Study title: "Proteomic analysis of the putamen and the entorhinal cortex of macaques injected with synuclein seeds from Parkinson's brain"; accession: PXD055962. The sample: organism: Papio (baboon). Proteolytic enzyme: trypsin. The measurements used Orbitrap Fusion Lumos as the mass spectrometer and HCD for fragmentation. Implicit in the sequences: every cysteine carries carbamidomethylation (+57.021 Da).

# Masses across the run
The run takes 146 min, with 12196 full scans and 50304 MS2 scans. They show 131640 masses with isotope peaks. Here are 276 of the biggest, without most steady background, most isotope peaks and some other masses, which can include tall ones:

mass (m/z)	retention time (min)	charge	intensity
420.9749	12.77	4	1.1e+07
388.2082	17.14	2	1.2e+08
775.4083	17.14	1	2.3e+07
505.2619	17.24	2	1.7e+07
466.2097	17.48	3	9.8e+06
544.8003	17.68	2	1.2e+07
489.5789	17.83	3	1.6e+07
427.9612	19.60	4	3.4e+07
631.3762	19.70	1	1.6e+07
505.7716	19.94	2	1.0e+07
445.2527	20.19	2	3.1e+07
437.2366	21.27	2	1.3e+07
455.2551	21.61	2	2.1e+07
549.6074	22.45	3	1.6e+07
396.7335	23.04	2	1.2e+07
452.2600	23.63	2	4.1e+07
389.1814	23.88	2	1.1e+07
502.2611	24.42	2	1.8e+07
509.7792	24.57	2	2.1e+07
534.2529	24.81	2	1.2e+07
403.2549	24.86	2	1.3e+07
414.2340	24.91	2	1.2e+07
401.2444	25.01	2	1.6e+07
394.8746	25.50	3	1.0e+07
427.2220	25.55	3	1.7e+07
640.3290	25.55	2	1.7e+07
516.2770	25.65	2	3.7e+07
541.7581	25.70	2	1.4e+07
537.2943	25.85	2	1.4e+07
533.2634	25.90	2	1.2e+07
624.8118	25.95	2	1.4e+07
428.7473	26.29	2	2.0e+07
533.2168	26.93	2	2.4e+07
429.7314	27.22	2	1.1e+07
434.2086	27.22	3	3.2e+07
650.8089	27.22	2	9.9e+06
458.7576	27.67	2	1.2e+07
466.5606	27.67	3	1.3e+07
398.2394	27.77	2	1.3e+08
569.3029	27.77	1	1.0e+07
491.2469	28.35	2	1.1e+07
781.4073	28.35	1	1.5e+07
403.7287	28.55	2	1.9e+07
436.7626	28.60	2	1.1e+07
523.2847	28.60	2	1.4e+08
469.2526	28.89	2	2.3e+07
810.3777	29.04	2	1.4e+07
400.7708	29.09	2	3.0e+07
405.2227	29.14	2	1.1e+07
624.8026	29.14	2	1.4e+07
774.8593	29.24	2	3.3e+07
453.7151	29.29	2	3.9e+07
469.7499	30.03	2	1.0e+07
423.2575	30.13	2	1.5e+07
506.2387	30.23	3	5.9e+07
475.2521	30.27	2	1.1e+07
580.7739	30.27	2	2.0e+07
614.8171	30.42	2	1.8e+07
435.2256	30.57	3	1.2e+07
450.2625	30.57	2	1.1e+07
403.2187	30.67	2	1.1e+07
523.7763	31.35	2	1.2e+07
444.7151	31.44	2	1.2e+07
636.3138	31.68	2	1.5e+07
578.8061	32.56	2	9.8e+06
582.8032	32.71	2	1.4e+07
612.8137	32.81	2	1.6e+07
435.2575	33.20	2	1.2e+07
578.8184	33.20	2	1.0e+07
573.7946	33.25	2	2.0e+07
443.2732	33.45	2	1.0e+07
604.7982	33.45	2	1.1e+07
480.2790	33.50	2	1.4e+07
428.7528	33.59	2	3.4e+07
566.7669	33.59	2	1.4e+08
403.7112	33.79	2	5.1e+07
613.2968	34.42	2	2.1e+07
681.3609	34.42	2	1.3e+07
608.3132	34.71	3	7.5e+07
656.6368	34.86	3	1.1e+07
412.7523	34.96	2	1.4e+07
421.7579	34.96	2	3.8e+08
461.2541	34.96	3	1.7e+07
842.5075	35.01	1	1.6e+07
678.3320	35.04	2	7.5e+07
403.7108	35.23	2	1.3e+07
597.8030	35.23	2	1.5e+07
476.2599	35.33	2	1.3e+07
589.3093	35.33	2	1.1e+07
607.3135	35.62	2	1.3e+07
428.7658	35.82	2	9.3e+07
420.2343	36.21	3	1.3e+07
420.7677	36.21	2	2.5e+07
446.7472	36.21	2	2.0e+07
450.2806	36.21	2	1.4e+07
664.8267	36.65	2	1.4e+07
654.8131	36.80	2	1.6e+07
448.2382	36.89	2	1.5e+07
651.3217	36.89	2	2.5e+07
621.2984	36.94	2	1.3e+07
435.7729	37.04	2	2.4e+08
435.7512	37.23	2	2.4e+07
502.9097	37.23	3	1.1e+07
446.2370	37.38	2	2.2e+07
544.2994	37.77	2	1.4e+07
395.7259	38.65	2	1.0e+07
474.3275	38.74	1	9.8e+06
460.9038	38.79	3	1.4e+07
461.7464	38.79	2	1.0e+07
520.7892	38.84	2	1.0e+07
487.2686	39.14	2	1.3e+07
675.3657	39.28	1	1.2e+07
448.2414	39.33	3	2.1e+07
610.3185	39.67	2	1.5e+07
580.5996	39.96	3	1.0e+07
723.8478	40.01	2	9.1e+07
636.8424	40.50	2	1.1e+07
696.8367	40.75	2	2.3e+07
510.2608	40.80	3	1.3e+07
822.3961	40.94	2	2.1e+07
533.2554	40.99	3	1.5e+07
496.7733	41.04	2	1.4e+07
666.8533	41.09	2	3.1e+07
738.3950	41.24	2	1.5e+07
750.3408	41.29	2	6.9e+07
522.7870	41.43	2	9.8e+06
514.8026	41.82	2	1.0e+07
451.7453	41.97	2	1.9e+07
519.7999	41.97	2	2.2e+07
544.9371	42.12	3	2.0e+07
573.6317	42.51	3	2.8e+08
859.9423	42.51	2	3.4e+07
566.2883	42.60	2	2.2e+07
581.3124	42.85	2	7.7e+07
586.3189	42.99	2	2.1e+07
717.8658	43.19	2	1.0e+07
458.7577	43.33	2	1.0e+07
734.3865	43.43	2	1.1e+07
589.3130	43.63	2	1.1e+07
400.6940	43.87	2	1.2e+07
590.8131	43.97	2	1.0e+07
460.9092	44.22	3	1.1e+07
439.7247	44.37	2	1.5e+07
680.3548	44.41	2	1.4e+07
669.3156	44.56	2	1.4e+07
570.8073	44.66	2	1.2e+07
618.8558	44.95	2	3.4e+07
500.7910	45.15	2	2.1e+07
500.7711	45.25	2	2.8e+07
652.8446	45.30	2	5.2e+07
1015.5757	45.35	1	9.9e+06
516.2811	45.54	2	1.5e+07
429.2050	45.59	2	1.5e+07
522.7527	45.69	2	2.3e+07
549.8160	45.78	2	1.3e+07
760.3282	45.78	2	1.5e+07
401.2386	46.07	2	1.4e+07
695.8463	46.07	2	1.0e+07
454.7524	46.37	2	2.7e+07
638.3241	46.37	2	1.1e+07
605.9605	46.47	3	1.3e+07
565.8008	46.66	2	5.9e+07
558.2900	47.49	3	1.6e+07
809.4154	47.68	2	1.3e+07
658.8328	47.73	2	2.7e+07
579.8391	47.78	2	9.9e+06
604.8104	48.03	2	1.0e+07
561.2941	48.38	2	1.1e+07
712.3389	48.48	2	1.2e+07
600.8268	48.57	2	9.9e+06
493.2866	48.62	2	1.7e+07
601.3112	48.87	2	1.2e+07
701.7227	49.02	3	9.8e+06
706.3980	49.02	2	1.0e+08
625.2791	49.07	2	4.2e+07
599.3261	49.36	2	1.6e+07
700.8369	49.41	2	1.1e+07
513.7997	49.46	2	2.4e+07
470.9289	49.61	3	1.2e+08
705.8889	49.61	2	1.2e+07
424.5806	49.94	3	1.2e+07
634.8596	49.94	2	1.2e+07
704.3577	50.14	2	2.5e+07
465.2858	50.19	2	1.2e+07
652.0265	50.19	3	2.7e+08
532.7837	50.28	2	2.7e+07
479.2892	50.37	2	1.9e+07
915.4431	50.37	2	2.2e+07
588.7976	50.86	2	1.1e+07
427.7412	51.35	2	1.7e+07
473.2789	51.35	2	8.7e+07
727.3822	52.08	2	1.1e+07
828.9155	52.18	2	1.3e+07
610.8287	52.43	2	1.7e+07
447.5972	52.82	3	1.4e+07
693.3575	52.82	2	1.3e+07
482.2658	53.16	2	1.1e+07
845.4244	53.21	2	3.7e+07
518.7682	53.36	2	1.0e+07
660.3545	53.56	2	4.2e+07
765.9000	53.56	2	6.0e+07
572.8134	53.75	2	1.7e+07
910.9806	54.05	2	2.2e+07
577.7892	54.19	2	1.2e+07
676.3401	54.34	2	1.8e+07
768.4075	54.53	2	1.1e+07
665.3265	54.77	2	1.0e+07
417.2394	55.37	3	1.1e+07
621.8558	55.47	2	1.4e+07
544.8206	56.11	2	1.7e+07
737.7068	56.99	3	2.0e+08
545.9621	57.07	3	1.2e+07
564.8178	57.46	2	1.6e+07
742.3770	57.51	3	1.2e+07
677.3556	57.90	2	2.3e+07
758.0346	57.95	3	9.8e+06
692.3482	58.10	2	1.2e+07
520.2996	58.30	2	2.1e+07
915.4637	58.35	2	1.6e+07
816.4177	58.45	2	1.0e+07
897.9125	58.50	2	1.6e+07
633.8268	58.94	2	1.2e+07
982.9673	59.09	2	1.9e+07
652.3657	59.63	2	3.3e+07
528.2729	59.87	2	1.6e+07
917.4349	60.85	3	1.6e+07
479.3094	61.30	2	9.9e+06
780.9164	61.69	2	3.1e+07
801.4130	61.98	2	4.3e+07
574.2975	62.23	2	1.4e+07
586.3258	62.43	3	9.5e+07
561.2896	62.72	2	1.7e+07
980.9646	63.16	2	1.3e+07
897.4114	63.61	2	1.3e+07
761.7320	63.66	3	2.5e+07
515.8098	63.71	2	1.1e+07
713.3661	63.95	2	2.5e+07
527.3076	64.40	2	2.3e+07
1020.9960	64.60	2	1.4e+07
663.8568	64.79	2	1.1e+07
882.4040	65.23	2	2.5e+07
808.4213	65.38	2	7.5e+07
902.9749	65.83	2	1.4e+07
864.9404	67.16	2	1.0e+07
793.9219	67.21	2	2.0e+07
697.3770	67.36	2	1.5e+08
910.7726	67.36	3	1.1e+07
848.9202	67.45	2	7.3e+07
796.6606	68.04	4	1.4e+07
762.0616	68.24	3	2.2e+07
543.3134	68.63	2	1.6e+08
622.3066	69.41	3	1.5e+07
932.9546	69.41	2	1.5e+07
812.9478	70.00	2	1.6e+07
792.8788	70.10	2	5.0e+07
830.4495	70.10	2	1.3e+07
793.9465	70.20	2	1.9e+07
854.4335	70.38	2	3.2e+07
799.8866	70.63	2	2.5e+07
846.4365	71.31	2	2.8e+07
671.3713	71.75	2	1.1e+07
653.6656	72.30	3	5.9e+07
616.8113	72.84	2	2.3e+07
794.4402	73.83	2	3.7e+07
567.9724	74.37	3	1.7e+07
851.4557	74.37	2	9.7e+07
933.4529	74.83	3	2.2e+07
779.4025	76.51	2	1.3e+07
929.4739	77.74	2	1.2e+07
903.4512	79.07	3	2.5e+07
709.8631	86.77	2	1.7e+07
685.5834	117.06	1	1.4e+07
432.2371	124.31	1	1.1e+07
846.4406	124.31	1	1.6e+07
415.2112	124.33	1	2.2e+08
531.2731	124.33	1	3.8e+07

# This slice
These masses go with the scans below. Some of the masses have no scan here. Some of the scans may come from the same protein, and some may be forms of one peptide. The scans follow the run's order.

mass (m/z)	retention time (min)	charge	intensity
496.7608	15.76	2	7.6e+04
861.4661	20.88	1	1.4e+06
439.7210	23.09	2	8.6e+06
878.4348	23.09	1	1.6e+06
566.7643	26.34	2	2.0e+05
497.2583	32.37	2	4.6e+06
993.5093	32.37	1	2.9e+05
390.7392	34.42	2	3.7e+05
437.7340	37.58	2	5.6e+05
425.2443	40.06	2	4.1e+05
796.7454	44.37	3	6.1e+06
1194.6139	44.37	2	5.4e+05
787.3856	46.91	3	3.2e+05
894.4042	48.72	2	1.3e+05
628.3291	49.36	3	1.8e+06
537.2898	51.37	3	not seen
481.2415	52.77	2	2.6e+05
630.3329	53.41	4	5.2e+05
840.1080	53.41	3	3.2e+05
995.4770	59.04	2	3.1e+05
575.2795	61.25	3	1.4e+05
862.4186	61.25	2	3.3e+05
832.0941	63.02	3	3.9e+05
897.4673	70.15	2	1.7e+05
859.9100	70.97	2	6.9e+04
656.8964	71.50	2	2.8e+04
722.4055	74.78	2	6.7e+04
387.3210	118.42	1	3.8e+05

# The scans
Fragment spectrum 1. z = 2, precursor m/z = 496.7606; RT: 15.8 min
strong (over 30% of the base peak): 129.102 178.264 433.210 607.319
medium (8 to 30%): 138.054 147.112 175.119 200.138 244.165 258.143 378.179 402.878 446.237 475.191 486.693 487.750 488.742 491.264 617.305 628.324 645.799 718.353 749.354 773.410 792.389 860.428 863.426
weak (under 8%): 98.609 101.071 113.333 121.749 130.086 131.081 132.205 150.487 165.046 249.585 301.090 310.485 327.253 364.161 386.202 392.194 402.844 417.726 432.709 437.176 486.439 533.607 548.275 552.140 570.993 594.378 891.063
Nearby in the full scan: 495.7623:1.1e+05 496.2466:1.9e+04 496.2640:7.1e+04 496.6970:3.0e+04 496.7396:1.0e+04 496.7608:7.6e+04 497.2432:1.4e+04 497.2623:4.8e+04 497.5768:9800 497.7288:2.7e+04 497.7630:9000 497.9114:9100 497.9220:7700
Interpreted peaks: 147.112 = y(1)+, 244.165 = y(2)+, 607.319 = y(5)+, 417.726 = y(7)++, 446.237 = y(8)++, 258.143 = b(3)+, 386.202 = b(4)+, 749.354 = b(7)+, 129.102 = y(1)-H2O+, 130.086 = y(1)-NH3+, 718.353 = y(6)-NH3+, 131.081 = a(2)+, 487.750 = p-H2O++, 364.161 = int(PHE), 101.071 = immonium Q
Interpretation: TGVQPHEPK
How sure: 0.99
Source protein: Tectonin beta-propeller repeat-containing protein 1 (TECPR1, A0A8I5R0X0, Papio anubis)

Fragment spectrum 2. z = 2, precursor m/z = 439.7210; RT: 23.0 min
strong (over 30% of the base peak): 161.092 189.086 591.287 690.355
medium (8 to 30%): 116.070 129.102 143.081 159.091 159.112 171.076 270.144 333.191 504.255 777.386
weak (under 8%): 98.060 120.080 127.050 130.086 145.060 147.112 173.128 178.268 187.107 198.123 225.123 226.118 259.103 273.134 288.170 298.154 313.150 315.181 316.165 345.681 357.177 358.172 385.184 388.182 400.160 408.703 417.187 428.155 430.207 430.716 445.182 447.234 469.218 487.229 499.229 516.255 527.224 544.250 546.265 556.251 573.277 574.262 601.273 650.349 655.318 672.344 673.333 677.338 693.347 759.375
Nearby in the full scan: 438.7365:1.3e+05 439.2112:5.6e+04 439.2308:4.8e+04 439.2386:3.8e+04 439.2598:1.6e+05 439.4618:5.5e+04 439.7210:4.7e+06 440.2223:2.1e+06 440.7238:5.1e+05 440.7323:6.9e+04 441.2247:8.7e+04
Interpreted peaks: 147.112 = y(1)+, 333.191 = y(2)+, 447.234 = y(3)+, 504.255 = y(4)+, 591.287 = y(5)+, 690.355 = y(6)+, 345.681 = y(6)++, 777.386 = y(7)+, 189.086 = b(2)+, 129.102 = y(1)-H2O+, 130.086 = y(1)-NH3+, 315.181 = y(2)-H2O+, 316.165 = y(2)-NH3+, 430.207 = y(3)-NH3+, 487.229 = y(4)-NH3+, 573.277 = y(5)-H2O+, 574.262 = y(5)-NH3+, 672.344 = y(6)-H2O+, 673.333 = y(6)-NH3+, 759.375 = y(7)-H2O+, 171.076 = b(2)-H2O+, 270.144 = b(3)-H2O+, 357.177 = b(4)-H2O+, 161.092 = a(2)+, 430.716 = p-H2O++, 127.050 = int(SG-H2O), 145.060 = int(SG), 159.112 = int(SV-CO), 187.107 = int(SV), 259.103 = int(SGN), 358.172 = int(VSGN), 445.182 = int(SGNW), 159.091 = immonium W
Interpretation: TSVSGNWK
How sure: 0.99
Source protein: Synapsin-1 (SYN1, A0A096NAC9, Papio anubis)

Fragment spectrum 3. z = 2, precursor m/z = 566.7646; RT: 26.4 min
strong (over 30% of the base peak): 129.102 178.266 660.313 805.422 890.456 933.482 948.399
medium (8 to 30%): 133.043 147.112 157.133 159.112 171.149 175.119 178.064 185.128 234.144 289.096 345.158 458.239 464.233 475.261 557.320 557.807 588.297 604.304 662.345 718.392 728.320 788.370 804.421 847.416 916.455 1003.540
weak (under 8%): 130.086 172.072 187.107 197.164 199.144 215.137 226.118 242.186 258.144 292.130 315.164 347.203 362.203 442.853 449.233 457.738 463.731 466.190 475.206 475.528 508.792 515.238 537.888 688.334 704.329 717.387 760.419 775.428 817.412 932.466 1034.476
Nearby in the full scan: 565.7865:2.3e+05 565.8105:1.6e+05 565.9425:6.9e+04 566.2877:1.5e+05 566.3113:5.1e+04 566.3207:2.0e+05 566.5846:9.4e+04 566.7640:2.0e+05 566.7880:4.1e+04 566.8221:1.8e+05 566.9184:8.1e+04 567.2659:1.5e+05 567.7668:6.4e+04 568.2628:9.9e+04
Interpreted peaks: 175.119 = y(1)+, 660.313 = y(5)+, 788.370 = y(6)+, 948.399 = y(7)+, 185.128 = b(2)+, 345.158 = b(3)+, 466.190 = y(7)-NH3++, 157.133 = a(2)+, 133.043 = immonium C(cam)
Interpretation: ALCQPMQER
How sure: 0.95
Source protein: Spectrin beta chain (SPTBN2, A0A096MRI4, Papio anubis)
Another precursor seems to contribute: KLDLSNVQSK, charge 2, m/z 566.32; its peaks: 147.112 = y(1)+, 234.144 = y(2)+, 242.186 = b(2)+, 362.203 = y(3)+, 662.345 = y(6)+, 775.428 = y(7)+, 890.456 = y(8)+, 1003.540 = y(9)+

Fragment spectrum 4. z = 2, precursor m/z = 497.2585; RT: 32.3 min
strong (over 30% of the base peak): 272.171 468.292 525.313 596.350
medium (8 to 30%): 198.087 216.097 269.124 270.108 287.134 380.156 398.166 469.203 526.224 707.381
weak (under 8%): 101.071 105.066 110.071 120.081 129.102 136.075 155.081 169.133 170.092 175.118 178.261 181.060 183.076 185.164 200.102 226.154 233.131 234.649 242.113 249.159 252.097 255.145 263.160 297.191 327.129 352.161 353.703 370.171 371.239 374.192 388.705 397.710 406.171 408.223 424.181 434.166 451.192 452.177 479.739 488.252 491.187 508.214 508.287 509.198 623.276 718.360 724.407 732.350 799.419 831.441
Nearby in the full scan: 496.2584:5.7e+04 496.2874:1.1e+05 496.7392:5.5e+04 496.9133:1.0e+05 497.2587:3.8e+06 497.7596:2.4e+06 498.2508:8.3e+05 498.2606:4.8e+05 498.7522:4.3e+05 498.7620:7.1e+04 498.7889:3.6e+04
Interpreted peaks: 175.118 = y(1)+, 272.171 = y(2)+, 371.239 = y(3)+, 468.292 = y(4)+, 525.313 = y(5)+, 263.160 = y(5)++, 596.350 = y(6)+, 724.407 = y(7)+, 183.076 = b(2)+, 270.108 = b(3)+, 398.166 = b(4)+, 469.203 = b(5)+, 526.224 = b(6)+, 623.276 = b(7)+, 255.145 = y(2)-NH3+, 508.287 = y(5)-NH3+, 707.381 = y(7)-NH3+, 397.710 = y(8)-NH3++, 252.097 = b(3)-H2O+, 380.156 = b(4)-H2O+, 451.192 = b(5)-H2O+, 452.177 = b(5)-NH3+, 508.214 = b(6)-H2O+, 509.198 = b(6)-NH3+, 155.081 = a(2)+, 242.113 = a(3)+, 370.171 = a(4)+, 488.252 = p-H2O++, 198.087 = int(SQ-H2O), 200.102 = int(QA), 216.097 = int(SQ), 269.124 = int(ASQ-H2O), 287.134 = int(ASQ), 101.071 = immonium Q
Interpretation: (pyro)-QASQAGPVPR
How sure: 0.99
Source protein: Synapsin-1 (SYN1, A0A096NAC9, Papio anubis)

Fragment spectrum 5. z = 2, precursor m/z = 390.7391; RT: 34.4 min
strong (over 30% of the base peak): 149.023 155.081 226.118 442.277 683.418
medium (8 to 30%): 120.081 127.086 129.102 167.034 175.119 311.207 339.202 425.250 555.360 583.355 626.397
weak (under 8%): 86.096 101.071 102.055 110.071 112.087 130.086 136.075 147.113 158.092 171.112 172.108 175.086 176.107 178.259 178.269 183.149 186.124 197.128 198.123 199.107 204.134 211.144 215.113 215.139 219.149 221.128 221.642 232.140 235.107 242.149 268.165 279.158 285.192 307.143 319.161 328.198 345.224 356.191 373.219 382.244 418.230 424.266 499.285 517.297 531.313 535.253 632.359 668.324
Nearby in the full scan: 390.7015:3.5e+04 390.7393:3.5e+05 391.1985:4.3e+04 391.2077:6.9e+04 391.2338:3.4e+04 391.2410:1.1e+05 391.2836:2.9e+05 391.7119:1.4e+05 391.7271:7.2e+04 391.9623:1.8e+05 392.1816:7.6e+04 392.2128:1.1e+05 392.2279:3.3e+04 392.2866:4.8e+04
Interpreted peaks: 175.119 = y(1)+, 232.140 = y(2)+, 345.224 = y(3)+, 442.277 = y(4)+, 221.642 = y(4)++, 555.360 = y(5)+, 626.397 = y(6)+, 683.418 = y(7)+, 155.081 = b(2)+, 226.118 = b(3)+, 339.202 = b(4)+, 158.092 = y(1)-NH3+, 215.113 = y(2)-NH3+, 328.198 = y(3)-NH3+, 424.266 = y(4)-H2O+, 425.250 = y(4)-NH3+, 127.086 = a(2)+, 198.123 = a(3)+, 311.207 = a(4)+, 171.112 = int(LG), 183.149 = int(LP-CO), 211.144 = int(LP), 242.149 = int(GAL), 268.165 = int(PLG), 86.096 = immonium L/I, 112.087 = immonium R-NH3
Interpretation: PGALPLGR
How sure: 0.99
Source protein: Synapsin-1 (SYN1, A0A096NAC9, Papio anubis)

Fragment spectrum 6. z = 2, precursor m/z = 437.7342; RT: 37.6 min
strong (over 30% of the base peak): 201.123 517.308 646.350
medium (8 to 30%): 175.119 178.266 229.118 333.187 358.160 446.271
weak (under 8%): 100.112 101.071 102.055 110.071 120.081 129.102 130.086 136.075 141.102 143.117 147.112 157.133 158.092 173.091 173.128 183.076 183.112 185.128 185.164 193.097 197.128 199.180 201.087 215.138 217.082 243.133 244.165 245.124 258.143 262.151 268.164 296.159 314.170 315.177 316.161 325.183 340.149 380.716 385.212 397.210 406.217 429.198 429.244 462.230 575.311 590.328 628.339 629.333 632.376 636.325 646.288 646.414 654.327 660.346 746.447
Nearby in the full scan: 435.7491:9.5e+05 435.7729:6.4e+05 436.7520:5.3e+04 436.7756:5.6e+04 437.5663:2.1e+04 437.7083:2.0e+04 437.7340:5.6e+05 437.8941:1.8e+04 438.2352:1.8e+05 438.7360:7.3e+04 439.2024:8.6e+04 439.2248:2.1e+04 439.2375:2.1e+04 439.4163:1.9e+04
Interpreted peaks: 175.119 = y(1)+, 262.151 = y(2)+, 333.187 = y(3)+, 446.271 = y(4)+, 517.308 = y(5)+, 646.350 = y(6)+, 229.118 = b(2)+, 358.160 = b(3)+, 429.198 = b(4)+, 158.092 = y(1)-NH3+, 245.124 = y(2)-NH3+, 315.177 = y(3)-H2O+, 316.161 = y(3)-NH3+, 429.244 = y(4)-NH3+, 628.339 = y(6)-H2O+, 340.149 = b(3)-H2O+, 201.123 = a(2)+, 157.133 = int(AI-CO), 173.091 = int(EA-CO), 183.076 = int(EA-H2O), 185.128 = int(AI), 201.087 = int(EA), 215.138 = int(LE-CO), 243.133 = int(LE), 296.159 = int(LEA-H2O), 314.170 = int(LEA), 102.055 = immonium E
Interpretation: DLEAIASR
How sure: 0.99
Source protein: Spectrin beta chain (SPTBN2, A0A096MRI4, Papio anubis)

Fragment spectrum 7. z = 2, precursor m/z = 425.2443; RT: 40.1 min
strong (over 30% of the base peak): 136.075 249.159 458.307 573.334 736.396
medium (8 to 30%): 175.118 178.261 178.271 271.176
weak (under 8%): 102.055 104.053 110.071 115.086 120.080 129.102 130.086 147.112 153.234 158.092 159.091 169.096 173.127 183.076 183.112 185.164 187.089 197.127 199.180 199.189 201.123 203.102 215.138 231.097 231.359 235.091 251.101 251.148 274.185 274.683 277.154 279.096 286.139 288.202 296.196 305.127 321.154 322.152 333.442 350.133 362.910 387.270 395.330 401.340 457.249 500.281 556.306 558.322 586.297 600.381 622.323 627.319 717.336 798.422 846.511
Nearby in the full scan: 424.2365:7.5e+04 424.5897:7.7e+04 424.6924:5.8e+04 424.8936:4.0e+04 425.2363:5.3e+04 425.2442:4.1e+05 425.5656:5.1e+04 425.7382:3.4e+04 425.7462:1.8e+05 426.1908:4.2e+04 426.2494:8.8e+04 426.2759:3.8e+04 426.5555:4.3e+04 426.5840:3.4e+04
Interpreted peaks: 175.118 = y(1)+, 288.202 = y(2)+, 387.270 = y(3)+, 458.307 = y(4)+, 573.334 = y(5)+, 736.396 = y(6)+, 277.154 = b(2)+, 158.092 = y(1)-NH3+, 271.176 = y(2)-NH3+, 556.306 = y(5)-NH3+, 249.159 = a(2)+, 251.101 = int(YD-CO), 279.096 = int(YD), 286.139 = int(DAV), 350.133 = int(YDA), 136.075 = immonium Y
Interpretation: LYDAVLR
How sure: 0.99
Source protein: ATP-dependent (S)-NAD(P)H-hydrate dehydratase (CARKD, A0A096NPN6, Papio anubis)

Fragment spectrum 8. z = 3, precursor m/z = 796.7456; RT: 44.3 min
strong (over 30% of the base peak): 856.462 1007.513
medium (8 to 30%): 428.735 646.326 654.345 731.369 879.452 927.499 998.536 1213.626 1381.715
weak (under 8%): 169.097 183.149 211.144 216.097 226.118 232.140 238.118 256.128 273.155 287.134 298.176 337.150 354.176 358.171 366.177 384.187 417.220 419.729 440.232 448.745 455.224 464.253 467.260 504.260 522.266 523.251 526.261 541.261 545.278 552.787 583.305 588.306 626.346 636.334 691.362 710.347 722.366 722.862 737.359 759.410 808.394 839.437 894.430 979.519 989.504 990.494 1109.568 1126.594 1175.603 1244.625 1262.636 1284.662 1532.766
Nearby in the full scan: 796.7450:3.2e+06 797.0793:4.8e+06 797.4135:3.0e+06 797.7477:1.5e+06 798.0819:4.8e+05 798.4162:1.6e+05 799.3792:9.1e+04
Interpreted peaks: 232.140 = y(2)+, 417.220 = y(4)+, 545.278 = y(5)+, 646.326 = y(6)+, 759.410 = y(7)+, 856.462 = y(8)+, 428.735 = y(8)++, 927.499 = y(9)+, 464.253 = y(9)++, 998.536 = y(10)+, 1126.594 = y(11)+, 1213.626 = y(12)+, 1284.662 = y(13)+, 1381.715 = y(14)+, 691.362 = y(14)++, 211.144 = b(2)+, 298.176 = b(3)+, 583.305 = b(6)+, 654.345 = b(7)+, 879.452 = b(9)+, 1007.513 = b(10)+, 1175.603 = b(12)+, 1262.636 = b(13)+, 1532.766 = b(16)+, 839.437 = y(8)-NH3+, 419.729 = y(8)-H2O++, 1109.568 = y(11)-NH3+, 636.334 = b(7)-H2O+, 989.504 = b(10)-H2O+, 990.494 = b(10)-NH3+, 1244.625 = b(13)-H2O+, 183.149 = a(2)+, 626.346 = a(7)+, 979.519 = a(10)+, 169.097 = int(AP), 216.097 = int(SQ), 226.118 = int(PQ), 238.118 = int(SAP-H2O), 256.128 = int(SAP), 287.134 = int(ASQ), 354.176 = int(PQQ), 358.171 = int(ASQA), 384.187 = int(SAPQ), 455.224 = int(PASQA), 522.266 = int(PQQPA), 526.261 = int(PASQAA), 541.261 = int(PSPTSA)
Interpretation: LPSPTSAPQQPASQAAPLTQGQGR
How sure: 0.95
Source protein: Synapsin-1 (SYN1, A0A096NAC9, Papio anubis)

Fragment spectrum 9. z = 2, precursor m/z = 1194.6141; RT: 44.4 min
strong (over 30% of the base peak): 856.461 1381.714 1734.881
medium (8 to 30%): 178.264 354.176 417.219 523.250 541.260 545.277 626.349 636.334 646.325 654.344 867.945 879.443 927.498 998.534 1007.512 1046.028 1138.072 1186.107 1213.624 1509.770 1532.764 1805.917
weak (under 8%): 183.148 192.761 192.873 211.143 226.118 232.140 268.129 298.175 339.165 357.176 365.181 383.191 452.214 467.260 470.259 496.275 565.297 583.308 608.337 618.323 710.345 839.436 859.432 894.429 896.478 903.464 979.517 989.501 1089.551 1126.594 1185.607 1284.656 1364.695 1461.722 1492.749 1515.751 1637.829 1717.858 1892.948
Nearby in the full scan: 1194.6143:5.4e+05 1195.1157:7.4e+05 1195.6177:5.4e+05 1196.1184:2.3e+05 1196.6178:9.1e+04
The same neutral mass as scan 8, in a different charge state and at about the same time. Recurring here: that scan's y(6)+, y(8)+, y(9)+, y(10)+, y(11)+, y(12)+, y(13)+ and y(14)+.
Interpreted peaks: 232.140 = y(2)+, 417.219 = y(4)+, 545.277 = y(5)+, 646.325 = y(6)+, 856.461 = y(8)+, 927.498 = y(9)+, 998.534 = y(10)+, 1126.594 = y(11)+, 1213.624 = y(12)+, 1284.656 = y(13)+, 1381.714 = y(14)+, 1509.770 = y(15)+, 1637.829 = y(16)+, 1734.881 = y(17)+, 867.945 = y(17)++, 1805.917 = y(18)+, 903.464 = y(18)++, 1892.948 = y(19)+, 1046.028 = y(21)++, 1089.551 = y(22)++, 1138.072 = y(23)++, 211.143 = b(2)+, 298.175 = b(3)+, 496.275 = b(5)+, 583.308 = b(6)+, 654.344 = b(7)+, 1007.512 = b(10)+, 1461.722 = b(15)+, 1532.764 = b(16)+, 839.436 = y(8)-NH3+, 1364.695 = y(14)-NH3+, 1492.749 = y(15)-NH3+, 1717.858 = y(17)-NH3+, 859.432 = y(17)-NH3++, 565.297 = b(6)-H2O+, 636.334 = b(7)-H2O+, 989.501 = b(10)-H2O+, 1515.751 = b(16)-NH3+, 183.148 = a(2)+, 626.349 = a(7)+, 979.517 = a(10)+, 1185.607 = p-H2O++, 1186.107 = p-NH3++, 226.118 = int(PQ), 354.176 = int(PQQ), 357.176 = int(PTSA), 383.191 = int(PSPT), 541.260 = int(PSPTSA)
Interpretation: LPSPTSAPQQPASQAAPLTQGQGR
How sure: 0.99
Source protein: Synapsin-1 (SYN1, A0A096NAC9, Papio anubis)

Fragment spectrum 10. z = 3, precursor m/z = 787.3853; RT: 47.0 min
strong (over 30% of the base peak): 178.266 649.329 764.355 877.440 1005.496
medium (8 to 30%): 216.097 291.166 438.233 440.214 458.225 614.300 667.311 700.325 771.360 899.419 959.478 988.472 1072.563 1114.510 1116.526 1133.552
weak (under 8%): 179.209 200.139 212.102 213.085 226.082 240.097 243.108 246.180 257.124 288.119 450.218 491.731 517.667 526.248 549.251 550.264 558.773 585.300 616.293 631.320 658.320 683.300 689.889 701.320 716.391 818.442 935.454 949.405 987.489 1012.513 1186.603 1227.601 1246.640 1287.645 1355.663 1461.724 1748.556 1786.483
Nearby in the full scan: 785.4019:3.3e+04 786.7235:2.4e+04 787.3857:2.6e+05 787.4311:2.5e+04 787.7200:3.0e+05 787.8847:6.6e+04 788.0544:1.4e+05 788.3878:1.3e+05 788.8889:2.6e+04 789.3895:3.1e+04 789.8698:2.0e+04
Interpreted peaks: 291.166 = y(3)+, 438.233 = y(4)+, 649.329 = y(6)+, 764.355 = y(7)+, 877.440 = y(8)+, 1005.496 = y(9)+, 1133.552 = y(10)+, 1246.640 = y(11)+, 1461.724 = y(13)+, 243.108 = b(2)+, 700.325 = b(6)+, 771.360 = b(7)+, 899.419 = b(8)+, 450.218 = b(8)++, 1114.510 = b(10)+, 1227.601 = b(11)+, 614.300 = b(11)++, 1355.663 = b(12)+, 631.320 = y(6)-H2O+, 987.489 = y(9)-H2O+, 988.472 = y(9)-NH3+, 1116.526 = y(10)-NH3+, 558.773 = y(10)-NH3++, 226.082 = b(2)-NH3+, 683.300 = b(6)-NH3+, 491.731 = b(9)-H2O++, 549.251 = b(10)-NH3++, 212.102 = int(PN), 213.085 = int(DP), 216.097 = int(TN), 257.124 = int(QQ), 440.214 = int(IDPN), 458.225 = int(KDDV)
Interpretation: NQKDDVAQTNLQQIDPNFGSK
How sure: 0.99
Source protein: Amino acid transporter heavy chain SLC3A2 (SLC3A2, A0A2I3N0V4, Papio anubis)

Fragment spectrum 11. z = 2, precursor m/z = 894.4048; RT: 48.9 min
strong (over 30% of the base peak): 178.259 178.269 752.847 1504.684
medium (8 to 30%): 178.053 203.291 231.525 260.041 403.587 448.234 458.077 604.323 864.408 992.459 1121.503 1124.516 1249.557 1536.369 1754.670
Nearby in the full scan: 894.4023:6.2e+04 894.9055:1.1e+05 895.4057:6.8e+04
Interpreted peaks: 448.234 = y(3)+, 604.323 = y(5)+, 864.408 = y(7)+, 992.459 = y(8)+, 1121.503 = y(9)+, 1249.557 = y(10)+, 1504.684 = y(13)+, 752.847 = y(13)++
Interpretation: GPEPSAQEQMEGVLCR
How sure: 0.90
Source protein: Spectrin beta chain (SPTBN2, A0A096MRI4, Papio anubis)

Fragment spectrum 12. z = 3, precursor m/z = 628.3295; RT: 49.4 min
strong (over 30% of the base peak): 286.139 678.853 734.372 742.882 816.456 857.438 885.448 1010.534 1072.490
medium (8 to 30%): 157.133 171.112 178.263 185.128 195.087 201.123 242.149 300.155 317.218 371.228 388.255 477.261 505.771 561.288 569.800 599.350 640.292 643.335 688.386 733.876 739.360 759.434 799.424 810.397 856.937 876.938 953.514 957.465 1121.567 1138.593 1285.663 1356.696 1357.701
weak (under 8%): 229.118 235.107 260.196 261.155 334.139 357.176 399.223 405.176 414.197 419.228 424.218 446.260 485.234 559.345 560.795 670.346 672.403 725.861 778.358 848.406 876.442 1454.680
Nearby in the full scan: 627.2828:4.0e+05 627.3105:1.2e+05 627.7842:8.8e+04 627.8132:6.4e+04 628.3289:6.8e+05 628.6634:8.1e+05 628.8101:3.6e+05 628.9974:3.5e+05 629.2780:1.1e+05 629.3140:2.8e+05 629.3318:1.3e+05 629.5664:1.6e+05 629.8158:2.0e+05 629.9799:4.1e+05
Interpreted peaks: 260.196 = y(2)+, 317.218 = y(3)+, 388.255 = y(4)+, 672.403 = y(7)+, 759.434 = y(8)+, 816.456 = y(9)+, 953.514 = y(10)+, 477.261 = y(10)++, 1010.534 = y(11)+, 505.771 = y(11)++, 1138.593 = y(12)+, 569.800 = y(12)++, 1285.663 = y(13)+, 643.335 = y(13)++, 1356.696 = y(14)+, 678.853 = y(14)++, 742.882 = y(15)++, 799.424 = y(16)++, 856.937 = y(17)++, 885.448 = y(18)++, 171.112 = b(2)+, 286.139 = b(3)+, 399.223 = b(4)+, 371.228 = y(4)-NH3+, 1121.567 = y(12)-NH3+, 560.795 = y(12)-H2O++, 561.288 = y(12)-NH3++, 670.346 = y(14)-NH3++, 733.876 = y(15)-H2O++, 734.372 = y(15)-NH3++, 876.442 = y(18)-H2O++, 876.938 = y(18)-NH3++, 739.360 = b(15)-H2O++, 157.133 = int(LA-CO), 185.128 = int(LA), 195.087 = int(GH), 201.123 = int(DL-CO), 229.118 = int(DL), 242.149 = int(LQ), 357.176 = int(DLQ), 414.197 = int(GDLQ), 857.438 = y(17)++ isotope, 1357.701 = y(14)+ isotope
Interpretation: IGDLQAFQGHGSGNLAGLK
How sure: 0.99
Source protein: Amino acid transporter heavy chain SLC3A2 (SLC3A2, A0A2I3N0V4, Papio anubis)

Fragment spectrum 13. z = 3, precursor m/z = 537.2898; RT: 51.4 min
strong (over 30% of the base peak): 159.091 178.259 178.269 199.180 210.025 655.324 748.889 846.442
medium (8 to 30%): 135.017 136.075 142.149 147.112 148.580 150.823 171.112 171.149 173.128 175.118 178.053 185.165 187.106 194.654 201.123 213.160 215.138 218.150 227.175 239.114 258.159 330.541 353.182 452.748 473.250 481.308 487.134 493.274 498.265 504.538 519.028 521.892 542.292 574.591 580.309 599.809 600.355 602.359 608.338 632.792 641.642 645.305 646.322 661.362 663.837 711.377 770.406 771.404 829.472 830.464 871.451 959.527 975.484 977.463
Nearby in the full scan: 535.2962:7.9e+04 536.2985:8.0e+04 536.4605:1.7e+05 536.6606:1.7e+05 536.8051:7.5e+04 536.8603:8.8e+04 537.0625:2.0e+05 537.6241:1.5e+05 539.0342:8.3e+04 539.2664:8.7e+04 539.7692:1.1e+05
Interpreted peaks: 147.112 = y(1)+, 218.150 = y(2)+, 493.274 = y(4)+, 542.292 = y(9)++, 599.809 = y(10)++, 663.837 = y(11)++, 748.889 = y(13)++, 171.112 = b(2)+, 201.123 = y(2)-NH3+, 655.324 = y(11)-NH3++, 711.377 = y(12)-H2O++, 136.075 = immonium Y
Interpretation: LGLQDGKEYLFQAK
How sure: 0.99
Source protein: Spectrin beta chain (SPTBN2, A0A096MRI4, Papio anubis)

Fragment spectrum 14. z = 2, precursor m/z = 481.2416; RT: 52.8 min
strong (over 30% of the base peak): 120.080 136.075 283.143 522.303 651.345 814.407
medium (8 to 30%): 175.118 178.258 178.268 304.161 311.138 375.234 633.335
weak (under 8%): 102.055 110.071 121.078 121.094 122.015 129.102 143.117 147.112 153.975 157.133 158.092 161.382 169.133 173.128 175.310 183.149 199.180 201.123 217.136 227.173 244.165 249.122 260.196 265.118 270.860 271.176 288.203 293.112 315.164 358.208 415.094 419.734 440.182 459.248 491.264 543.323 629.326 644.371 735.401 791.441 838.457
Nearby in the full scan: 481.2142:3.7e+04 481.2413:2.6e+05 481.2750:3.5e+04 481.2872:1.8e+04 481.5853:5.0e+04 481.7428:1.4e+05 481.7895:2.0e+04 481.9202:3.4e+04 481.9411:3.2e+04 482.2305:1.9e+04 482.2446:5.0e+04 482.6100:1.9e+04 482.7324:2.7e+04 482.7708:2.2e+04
Interpreted peaks: 175.118 = y(1)+, 288.203 = y(2)+, 375.234 = y(3)+, 522.303 = y(4)+, 651.345 = y(5)+, 814.407 = y(6)+, 311.138 = b(2)+, 440.182 = b(3)+, 158.092 = y(1)-NH3+, 271.176 = y(2)-NH3+, 358.208 = y(3)-NH3+, 633.335 = y(5)-H2O+, 283.143 = a(2)+, 173.128 = int(SI-CO), 201.123 = int(SI), 265.118 = int(YE-CO), 293.112 = int(YE), 102.055 = immonium E, 120.080 = immonium F, 136.075 = immonium Y
Interpretation: FYEFSIR
How sure: 0.99
Source protein: CYFIP related Rac1 interactor A (CYRIA, A0A8I5N6G4, Papio anubis)

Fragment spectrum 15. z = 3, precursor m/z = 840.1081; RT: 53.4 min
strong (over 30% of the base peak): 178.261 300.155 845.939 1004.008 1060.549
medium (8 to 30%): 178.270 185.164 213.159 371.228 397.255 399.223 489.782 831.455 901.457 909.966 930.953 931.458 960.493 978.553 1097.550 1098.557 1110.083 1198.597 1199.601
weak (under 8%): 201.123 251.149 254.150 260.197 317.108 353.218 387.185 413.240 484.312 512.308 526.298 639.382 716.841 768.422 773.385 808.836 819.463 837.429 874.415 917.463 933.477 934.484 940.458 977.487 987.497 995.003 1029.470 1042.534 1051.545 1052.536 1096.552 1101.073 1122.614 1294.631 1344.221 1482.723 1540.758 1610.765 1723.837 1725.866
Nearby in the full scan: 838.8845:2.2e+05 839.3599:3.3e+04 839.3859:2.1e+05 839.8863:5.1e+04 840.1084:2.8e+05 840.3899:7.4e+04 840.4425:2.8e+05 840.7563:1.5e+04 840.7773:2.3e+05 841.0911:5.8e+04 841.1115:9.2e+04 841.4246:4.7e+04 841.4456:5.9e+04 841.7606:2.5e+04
Interpreted peaks: 260.197 = y(2)+, 397.255 = y(3)+, 526.298 = y(4)+, 639.382 = y(5)+, 768.422 = y(6)+, 978.553 = y(8)+, 489.782 = y(8)++, 1122.614 = y(10)+, 845.939 = y(15)++, 909.966 = y(16)++, 960.493 = y(17)++, 1004.008 = y(18)++, 1060.549 = y(19)++, 1110.083 = y(20)++, 300.155 = b(3)+, 399.223 = b(4)+, 512.308 = b(5)+, 1540.758 = b(15)+, 837.429 = y(15)-NH3++, 901.457 = y(16)-NH3++, 995.003 = y(18)-H2O++, 1051.545 = y(19)-H2O++, 1101.073 = y(20)-H2O++, 931.458 = b(18)-H2O++, 1052.536 = b(20)-H2O++, 371.228 = a(4)+, 484.312 = a(5)+, 185.164 = int(LV-CO), 201.123 = int(LS), 213.159 = int(LV), 251.149 = int(HL)
Interpretation: ADLVLSTQPGREEGSPLELEHLK
How sure: 0.99
Source protein: Amino acid transporter heavy chain SLC3A2 (SLC3A2, A0A2I3N0V4, Papio anubis)

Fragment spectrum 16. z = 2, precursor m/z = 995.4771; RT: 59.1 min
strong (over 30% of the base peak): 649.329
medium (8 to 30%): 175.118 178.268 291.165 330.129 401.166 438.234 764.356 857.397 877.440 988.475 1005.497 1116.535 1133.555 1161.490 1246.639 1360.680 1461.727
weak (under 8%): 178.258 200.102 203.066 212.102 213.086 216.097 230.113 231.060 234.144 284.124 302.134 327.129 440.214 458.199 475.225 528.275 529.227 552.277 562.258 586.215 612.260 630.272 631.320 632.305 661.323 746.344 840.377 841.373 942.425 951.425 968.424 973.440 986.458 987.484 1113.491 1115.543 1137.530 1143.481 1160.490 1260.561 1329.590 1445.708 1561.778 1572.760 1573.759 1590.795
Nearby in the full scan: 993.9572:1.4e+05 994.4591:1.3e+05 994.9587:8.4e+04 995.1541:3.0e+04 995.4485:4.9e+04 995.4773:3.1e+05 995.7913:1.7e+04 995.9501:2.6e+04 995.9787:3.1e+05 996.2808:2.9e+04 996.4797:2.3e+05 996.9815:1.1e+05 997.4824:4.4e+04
Compared with scan 10, this peptide measures about 370.19 Da lighter. The peaks in common include scan 10's y(4)+, y(6)+, y(7)+, y(8)+, y(9)+, y(10)+, y(11)+ and y(13)+. Shifted by that mass: that scan's b(6)+ to 330.129 (b(3)+ here), b(7)+ to 401.166 (b(4)+ here), b(8)+ to 529.227 (b(5)+ here), b(11)+ to 857.397 (b(8)+ here).
Interpreted peaks: 234.144 = y(2)+, 291.165 = y(3)+, 438.234 = y(4)+, 552.277 = y(5)+, 649.329 = y(6)+, 764.356 = y(7)+, 877.440 = y(8)+, 1005.497 = y(9)+, 1133.555 = y(10)+, 1246.639 = y(11)+, 1360.680 = y(12)+, 1461.727 = y(13)+, 231.060 = b(2)+, 330.129 = b(3)+, 401.166 = b(4)+, 529.227 = b(5)+, 630.272 = b(6)+, 857.397 = b(8)+, 631.320 = y(6)-H2O+, 632.305 = y(6)-NH3+, 746.344 = y(7)-H2O+, 987.484 = y(9)-H2O+, 988.475 = y(9)-NH3+, 1115.543 = y(10)-H2O+, 1116.535 = y(10)-NH3+, 1572.760 = y(14)-NH3+, 612.260 = b(6)-H2O+, 840.377 = b(8)-NH3+, 968.424 = b(9)-NH3+, 203.066 = a(2)+, 302.134 = a(3)+, 200.102 = int(AQ), 212.102 = int(PN), 213.086 = int(DP), 216.097 = int(TN), 230.113 = int(QT), 327.129 = int(DPN), 440.214 = int(IDPN), 1573.759 = y(14)-NH3+ isotope
Interpretation: DDVAQTNLQQIDPNFGSK
How sure: 0.99
Source protein: Amino acid transporter heavy chain SLC3A2 (SLC3A2, A0A2I3N0V4, Papio anubis)

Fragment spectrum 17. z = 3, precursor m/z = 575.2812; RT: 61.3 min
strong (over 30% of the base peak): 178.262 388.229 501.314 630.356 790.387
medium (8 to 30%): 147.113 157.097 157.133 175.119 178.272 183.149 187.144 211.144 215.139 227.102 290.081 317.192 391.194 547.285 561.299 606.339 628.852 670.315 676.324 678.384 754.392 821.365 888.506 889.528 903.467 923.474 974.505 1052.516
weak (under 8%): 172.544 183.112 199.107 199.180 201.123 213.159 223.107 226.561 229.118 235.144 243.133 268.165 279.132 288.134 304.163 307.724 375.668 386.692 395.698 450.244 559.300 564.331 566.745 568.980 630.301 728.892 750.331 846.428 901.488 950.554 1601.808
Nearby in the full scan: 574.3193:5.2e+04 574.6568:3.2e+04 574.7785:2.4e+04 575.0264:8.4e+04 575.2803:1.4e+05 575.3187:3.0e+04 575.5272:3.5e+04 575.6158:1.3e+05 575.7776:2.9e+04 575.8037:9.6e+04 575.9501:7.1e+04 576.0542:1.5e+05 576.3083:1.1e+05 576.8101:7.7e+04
Interpreted peaks: 175.119 = y(1)+, 317.192 = y(3)+, 388.229 = y(4)+, 501.314 = y(5)+, 630.356 = y(6)+, 790.387 = y(7)+, 395.698 = y(7)++, 903.467 = y(8)+, 974.505 = y(9)+, 243.133 = b(2)+, 750.331 = b(6)+, 821.365 = b(7)+, 386.692 = y(7)-H2O++, 215.139 = a(2)+
Interpretation: LEQSYEALCELAAAR
How sure: 0.99
Source protein: Spectrin beta chain (SPTBN2, A0A096MRI4, Papio anubis)

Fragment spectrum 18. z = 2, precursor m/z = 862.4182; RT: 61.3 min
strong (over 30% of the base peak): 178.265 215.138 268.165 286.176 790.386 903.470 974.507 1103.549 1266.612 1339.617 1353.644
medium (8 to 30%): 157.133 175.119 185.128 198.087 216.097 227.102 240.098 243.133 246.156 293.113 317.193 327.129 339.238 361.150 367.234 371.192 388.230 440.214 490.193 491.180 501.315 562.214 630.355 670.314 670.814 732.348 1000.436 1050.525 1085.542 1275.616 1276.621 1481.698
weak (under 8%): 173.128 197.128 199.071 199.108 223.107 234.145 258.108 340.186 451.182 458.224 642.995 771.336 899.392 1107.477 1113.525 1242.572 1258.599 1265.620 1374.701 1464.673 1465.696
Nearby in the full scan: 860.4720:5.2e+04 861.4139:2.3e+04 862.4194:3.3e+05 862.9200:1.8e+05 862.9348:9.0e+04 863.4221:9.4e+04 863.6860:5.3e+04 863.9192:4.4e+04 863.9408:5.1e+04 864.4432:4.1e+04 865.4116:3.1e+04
Same neutral mass as scan 17, at another charge and at about the same time. The peaks in common include scan 17's y(1)+, y(3)+, y(4)+, y(5)+, y(6)+, y(7)+, y(8)+ and y(9)+.
Interpreted peaks: 175.119 = y(1)+, 246.156 = y(2)+, 317.193 = y(3)+, 388.230 = y(4)+, 501.315 = y(5)+, 630.355 = y(6)+, 790.386 = y(7)+, 903.470 = y(8)+, 974.507 = y(9)+, 1103.549 = y(10)+, 1266.612 = y(11)+, 1353.644 = y(12)+, 1481.698 = y(13)+, 243.133 = b(2)+, 371.192 = b(3)+, 458.224 = b(4)+, 1085.542 = y(10)-H2O+, 1464.673 = y(13)-NH3+, 732.348 = y(13)-H2O++, 440.214 = b(4)-H2O+, 215.138 = a(2)+, 198.087 = int(QS-H2O), 216.097 = int(QS), 240.098 = int(EQ-H2O), 258.108 = int(EQ), 293.113 = int(YE), 451.182 = int(SYEA)
Interpretation: LEQSYEALCELAAAR
How sure: 0.99
Source protein: Spectrin beta chain (SPTBN2, A0A096MRI4, Papio anubis)
Another precursor seems to contribute: ALTVPELTQQM(ox)FDSK, charge 2, m/z 862.43; its peaks: 185.128 = b(2)+, 234.145 = y(2)+, 286.176 = b(3)+, 771.336 = y(6)+, 899.392 = y(7)+, 1000.436 = y(8)+, 1113.525 = y(9)+, 1242.572 = y(10)+, 1339.617 = y(11)+

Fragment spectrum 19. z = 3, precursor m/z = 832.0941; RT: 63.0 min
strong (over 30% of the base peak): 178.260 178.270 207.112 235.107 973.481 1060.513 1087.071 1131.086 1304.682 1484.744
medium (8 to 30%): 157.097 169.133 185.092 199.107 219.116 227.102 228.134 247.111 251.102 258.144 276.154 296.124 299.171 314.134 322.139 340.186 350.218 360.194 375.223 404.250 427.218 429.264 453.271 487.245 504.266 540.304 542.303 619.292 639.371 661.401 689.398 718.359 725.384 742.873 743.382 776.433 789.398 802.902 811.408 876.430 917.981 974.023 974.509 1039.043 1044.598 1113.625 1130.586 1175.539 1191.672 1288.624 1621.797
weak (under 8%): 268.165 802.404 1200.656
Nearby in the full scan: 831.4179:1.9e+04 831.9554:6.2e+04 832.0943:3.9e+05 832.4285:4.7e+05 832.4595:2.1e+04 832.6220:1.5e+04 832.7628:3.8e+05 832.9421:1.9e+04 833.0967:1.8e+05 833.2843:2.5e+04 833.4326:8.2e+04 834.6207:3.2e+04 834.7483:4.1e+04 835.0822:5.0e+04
Interpreted peaks: 276.154 = y(2)+, 375.223 = y(3)+, 504.266 = y(4)+, 619.292 = y(5)+, 718.359 = y(6)+, 789.398 = y(7)+, 876.430 = y(8)+, 973.481 = y(9)+, 487.245 = y(9)++, 1060.513 = y(10)+, 1175.539 = y(11)+, 1288.624 = y(12)+, 1484.744 = y(14)+, 742.873 = y(14)++, 1621.797 = y(15)+, 811.408 = y(15)++, 974.023 = y(18)++, 1087.071 = y(20)++, 1130.586 = y(21)++, 235.107 = b(2)+, 322.139 = b(3)+, 258.144 = y(2)-H2O+, 802.404 = y(15)-H2O++, 207.112 = a(2)+, 157.097 = int(SP-CO), 185.092 = int(SP), 199.107 = int(PE-CO), 227.102 = int(PE), 251.102 = int(YS), 296.124 = int(SPE-H2O), 314.134 = int(SPE), 340.186 = int(PEL), 350.218 = int(IVH), 427.218 = int(SPEL), 453.271 = int(PELI), 689.398 = int(PELIVH), 743.382 = y(14)++ isotope, 802.902 = y(15)-H2O++ isotope, 1131.086 = y(21)++ isotope
Interpretation: AYSPELIVHPVLDSPSAVDEVEK
How sure: 0.99
Source protein: ATP-dependent (S)-NAD(P)H-hydrate dehydratase (CARKD, A0A096NPN6, Papio anubis)

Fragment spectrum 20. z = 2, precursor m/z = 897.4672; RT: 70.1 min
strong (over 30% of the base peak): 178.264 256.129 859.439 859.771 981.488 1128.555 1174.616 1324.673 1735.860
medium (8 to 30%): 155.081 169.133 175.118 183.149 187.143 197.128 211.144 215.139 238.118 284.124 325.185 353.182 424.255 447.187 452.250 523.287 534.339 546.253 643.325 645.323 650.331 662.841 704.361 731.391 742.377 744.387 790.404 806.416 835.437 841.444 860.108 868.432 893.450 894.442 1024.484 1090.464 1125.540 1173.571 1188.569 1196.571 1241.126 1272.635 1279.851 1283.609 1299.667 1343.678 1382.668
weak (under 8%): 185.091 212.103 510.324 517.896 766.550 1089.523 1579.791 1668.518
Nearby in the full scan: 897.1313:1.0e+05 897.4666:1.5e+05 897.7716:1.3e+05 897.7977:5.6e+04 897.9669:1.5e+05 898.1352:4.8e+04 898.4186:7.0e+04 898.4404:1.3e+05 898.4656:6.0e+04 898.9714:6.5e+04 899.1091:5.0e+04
Interpreted peaks: 731.391 = y(7)+, 894.442 = y(8)+, 981.488 = y(9)+, 1128.555 = y(10)+, 1324.673 = y(12)+, 662.841 = y(12)++, 1579.791 = y(15)+, 790.404 = y(15)++, 215.139 = b(2)+, 704.361 = y(13)-H2O++, 197.128 = b(2)-H2O+, 452.250 = b(5)-H2O+, 187.143 = a(2)+, 238.118 = int(PGT-H2O), 256.129 = int(PGT), 353.182 = int(PGTP)
Interpretation: TLPGTPVFSYGDEIGLK
How sure: 0.90
Source protein: Amino acid transporter heavy chain SLC3A2 (SLC3A2, A0A2I3N0V4, Papio anubis)

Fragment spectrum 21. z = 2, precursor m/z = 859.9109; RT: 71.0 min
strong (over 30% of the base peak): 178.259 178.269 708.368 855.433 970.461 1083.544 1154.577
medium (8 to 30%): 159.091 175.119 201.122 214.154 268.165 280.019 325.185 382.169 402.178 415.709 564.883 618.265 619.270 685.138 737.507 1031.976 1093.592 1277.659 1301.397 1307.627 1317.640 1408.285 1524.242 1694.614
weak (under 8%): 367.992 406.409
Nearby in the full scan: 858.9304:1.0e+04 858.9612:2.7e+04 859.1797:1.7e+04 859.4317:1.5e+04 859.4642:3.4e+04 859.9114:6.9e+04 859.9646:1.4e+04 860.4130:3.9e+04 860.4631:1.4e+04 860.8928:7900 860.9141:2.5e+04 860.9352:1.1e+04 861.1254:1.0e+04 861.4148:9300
Interpreted peaks: 175.119 = y(1)+, 708.368 = y(6)+, 855.433 = y(7)+, 970.461 = y(8)+, 1083.544 = y(9)+, 1154.577 = y(10)+, 1317.640 = y(11)+, 402.178 = b(4)+, 618.265 = b(6)-H2O+, 159.091 = immonium W
Interpretation: GGWTYAIDFPATYTR
How sure: 0.99
Source protein: Tectonin beta-propeller repeat-containing protein 1 (TECPR1, A0A8I5R0X0, Papio anubis)

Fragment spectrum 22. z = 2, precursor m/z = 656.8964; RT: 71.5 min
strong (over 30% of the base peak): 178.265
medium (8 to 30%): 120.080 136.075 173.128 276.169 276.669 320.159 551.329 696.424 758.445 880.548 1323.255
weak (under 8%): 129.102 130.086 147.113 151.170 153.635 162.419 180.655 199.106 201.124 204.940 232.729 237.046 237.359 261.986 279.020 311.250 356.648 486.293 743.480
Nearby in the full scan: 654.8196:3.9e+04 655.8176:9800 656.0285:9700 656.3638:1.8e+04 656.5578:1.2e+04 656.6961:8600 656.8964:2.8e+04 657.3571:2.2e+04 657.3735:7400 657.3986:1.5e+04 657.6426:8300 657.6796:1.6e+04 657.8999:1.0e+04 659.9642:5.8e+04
Interpreted peaks: 147.113 = y(1)+, 486.293 = y(4)+, 696.424 = y(6)+, 880.548 = y(8)+, 320.159 = b(3)+, 130.086 = y(1)-NH3+, 129.102 = a(2)+, 136.075 = immonium Y
Interpretation: GVYILAPLPLEK
How sure: 0.90
Source protein: Transforming growth factor beta receptor associated protein 1 (TGFBRAP1, A0A096N3U9, Papio anubis)

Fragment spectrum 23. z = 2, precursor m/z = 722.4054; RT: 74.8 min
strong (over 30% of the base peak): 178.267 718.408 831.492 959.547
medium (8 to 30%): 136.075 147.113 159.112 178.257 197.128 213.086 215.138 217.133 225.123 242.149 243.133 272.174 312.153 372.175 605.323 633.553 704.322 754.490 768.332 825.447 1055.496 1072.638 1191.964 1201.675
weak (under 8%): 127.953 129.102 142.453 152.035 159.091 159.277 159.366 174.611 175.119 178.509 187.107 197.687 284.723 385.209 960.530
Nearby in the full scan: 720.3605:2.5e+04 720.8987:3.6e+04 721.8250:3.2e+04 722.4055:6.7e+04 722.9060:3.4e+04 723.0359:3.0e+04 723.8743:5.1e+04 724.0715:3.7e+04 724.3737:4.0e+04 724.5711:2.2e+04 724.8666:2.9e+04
Interpreted peaks: 175.119 = y(1)+, 605.323 = y(5)+, 718.408 = y(6)+, 831.492 = y(7)+, 959.547 = y(8)+, 1072.638 = y(9)+, 1201.675 = y(10)+, 243.133 = b(2)+, 372.175 = b(3)+, 225.123 = b(2)-H2O+, 215.138 = a(2)+
Interpretation: ELELQILTESIR
How sure: 0.99
Source protein: Rho guanine nucleotide exchange factor 7 (ARHGEF7, A0A2I3LIR2, Papio anubis)

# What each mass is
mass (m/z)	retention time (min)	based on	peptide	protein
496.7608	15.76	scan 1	TGVQPHEPK	TECPR1
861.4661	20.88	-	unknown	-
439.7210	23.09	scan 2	TSVSGNWK	SYN1
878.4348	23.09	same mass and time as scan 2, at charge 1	TSVSGNWK	SYN1
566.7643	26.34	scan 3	ALCQPMQER	SPTBN2
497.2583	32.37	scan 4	(pyro)-QASQAGPVPR	SYN1
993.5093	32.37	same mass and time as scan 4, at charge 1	(pyro)-QASQAGPVPR	SYN1
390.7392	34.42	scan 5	PGALPLGR	SYN1
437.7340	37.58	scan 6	DLEAIASR	SPTBN2
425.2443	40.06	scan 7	LYDAVLR	CARKD
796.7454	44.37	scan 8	LPSPTSAPQQPASQAAPLTQGQGR	SYN1
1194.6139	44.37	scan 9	LPSPTSAPQQPASQAAPLTQGQGR	SYN1
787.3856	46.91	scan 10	NQKDDVAQTNLQQIDPNFGSK	SLC3A2
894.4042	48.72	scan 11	GPEPSAQEQMEGVLCR	SPTBN2
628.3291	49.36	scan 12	IGDLQAFQGHGSGNLAGLK	SLC3A2
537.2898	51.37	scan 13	LGLQDGKEYLFQAK	SPTBN2
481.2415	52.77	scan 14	FYEFSIR	CYRIA
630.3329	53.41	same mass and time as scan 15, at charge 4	ADLVLSTQPGREEGSPLELEHLK	SLC3A2
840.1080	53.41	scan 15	ADLVLSTQPGREEGSPLELEHLK	SLC3A2
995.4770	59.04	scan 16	DDVAQTNLQQIDPNFGSK	SLC3A2
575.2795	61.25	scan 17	LEQSYEALCELAAAR	SPTBN2
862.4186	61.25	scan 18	LEQSYEALCELAAAR	SPTBN2
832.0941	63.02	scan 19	AYSPELIVHPVLDSPSAVDEVEK	CARKD
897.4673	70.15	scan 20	TLPGTPVFSYGDEIGLK	SLC3A2
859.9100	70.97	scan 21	GGWTYAIDFPATYTR	TECPR1
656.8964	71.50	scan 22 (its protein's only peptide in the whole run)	GVYILAPLPLEK	TGFBRAP1 (rests on one peptide)
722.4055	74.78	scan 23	ELELQILTESIR	ARHGEF7
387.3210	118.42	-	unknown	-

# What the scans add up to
- Scans 1 and 21: 2 peptides of Tectonin beta-propeller repeat-containing protein 1 (TECPR1, A0A8I5R0X0, Papio anubis). These scans cover residues 184-198 and 1159-1167 of its 1266 residues.
- Scans 2, 4, 5, 8 and 9: 4 peptides of Synapsin-1 (SYN1, A0A096NAC9, Papio anubis). These scans cover residues 329-336, 439-446, 508-531 and 603-612 of its 705 residues.
- Scans 3, 6, 11, 13, 17 and 18: 5 peptides of Spectrin beta chain (SPTBN2, A0A096MRI4, Papio anubis). These scans cover residues 619-633, 1007-1014, 1472-1480, 2212-2227 and 2298-2311 of its 2390 residues.
- Scans 7 and 19: 2 peptides of ATP-dependent (S)-NAD(P)H-hydrate dehydratase (CARKD, A0A096NPN6, Papio anubis). These scans cover residues 100-122 and 195-201 of its 329 residues.
- Scans 10, 12, 15, 16 and 20: 5 peptides of Amino acid transporter heavy chain SLC3A2 (SLC3A2, A0A2I3N0V4, Papio anubis). These scans cover residues 197-215, 237-257, 429-445 and 563-585 of its 600 residues.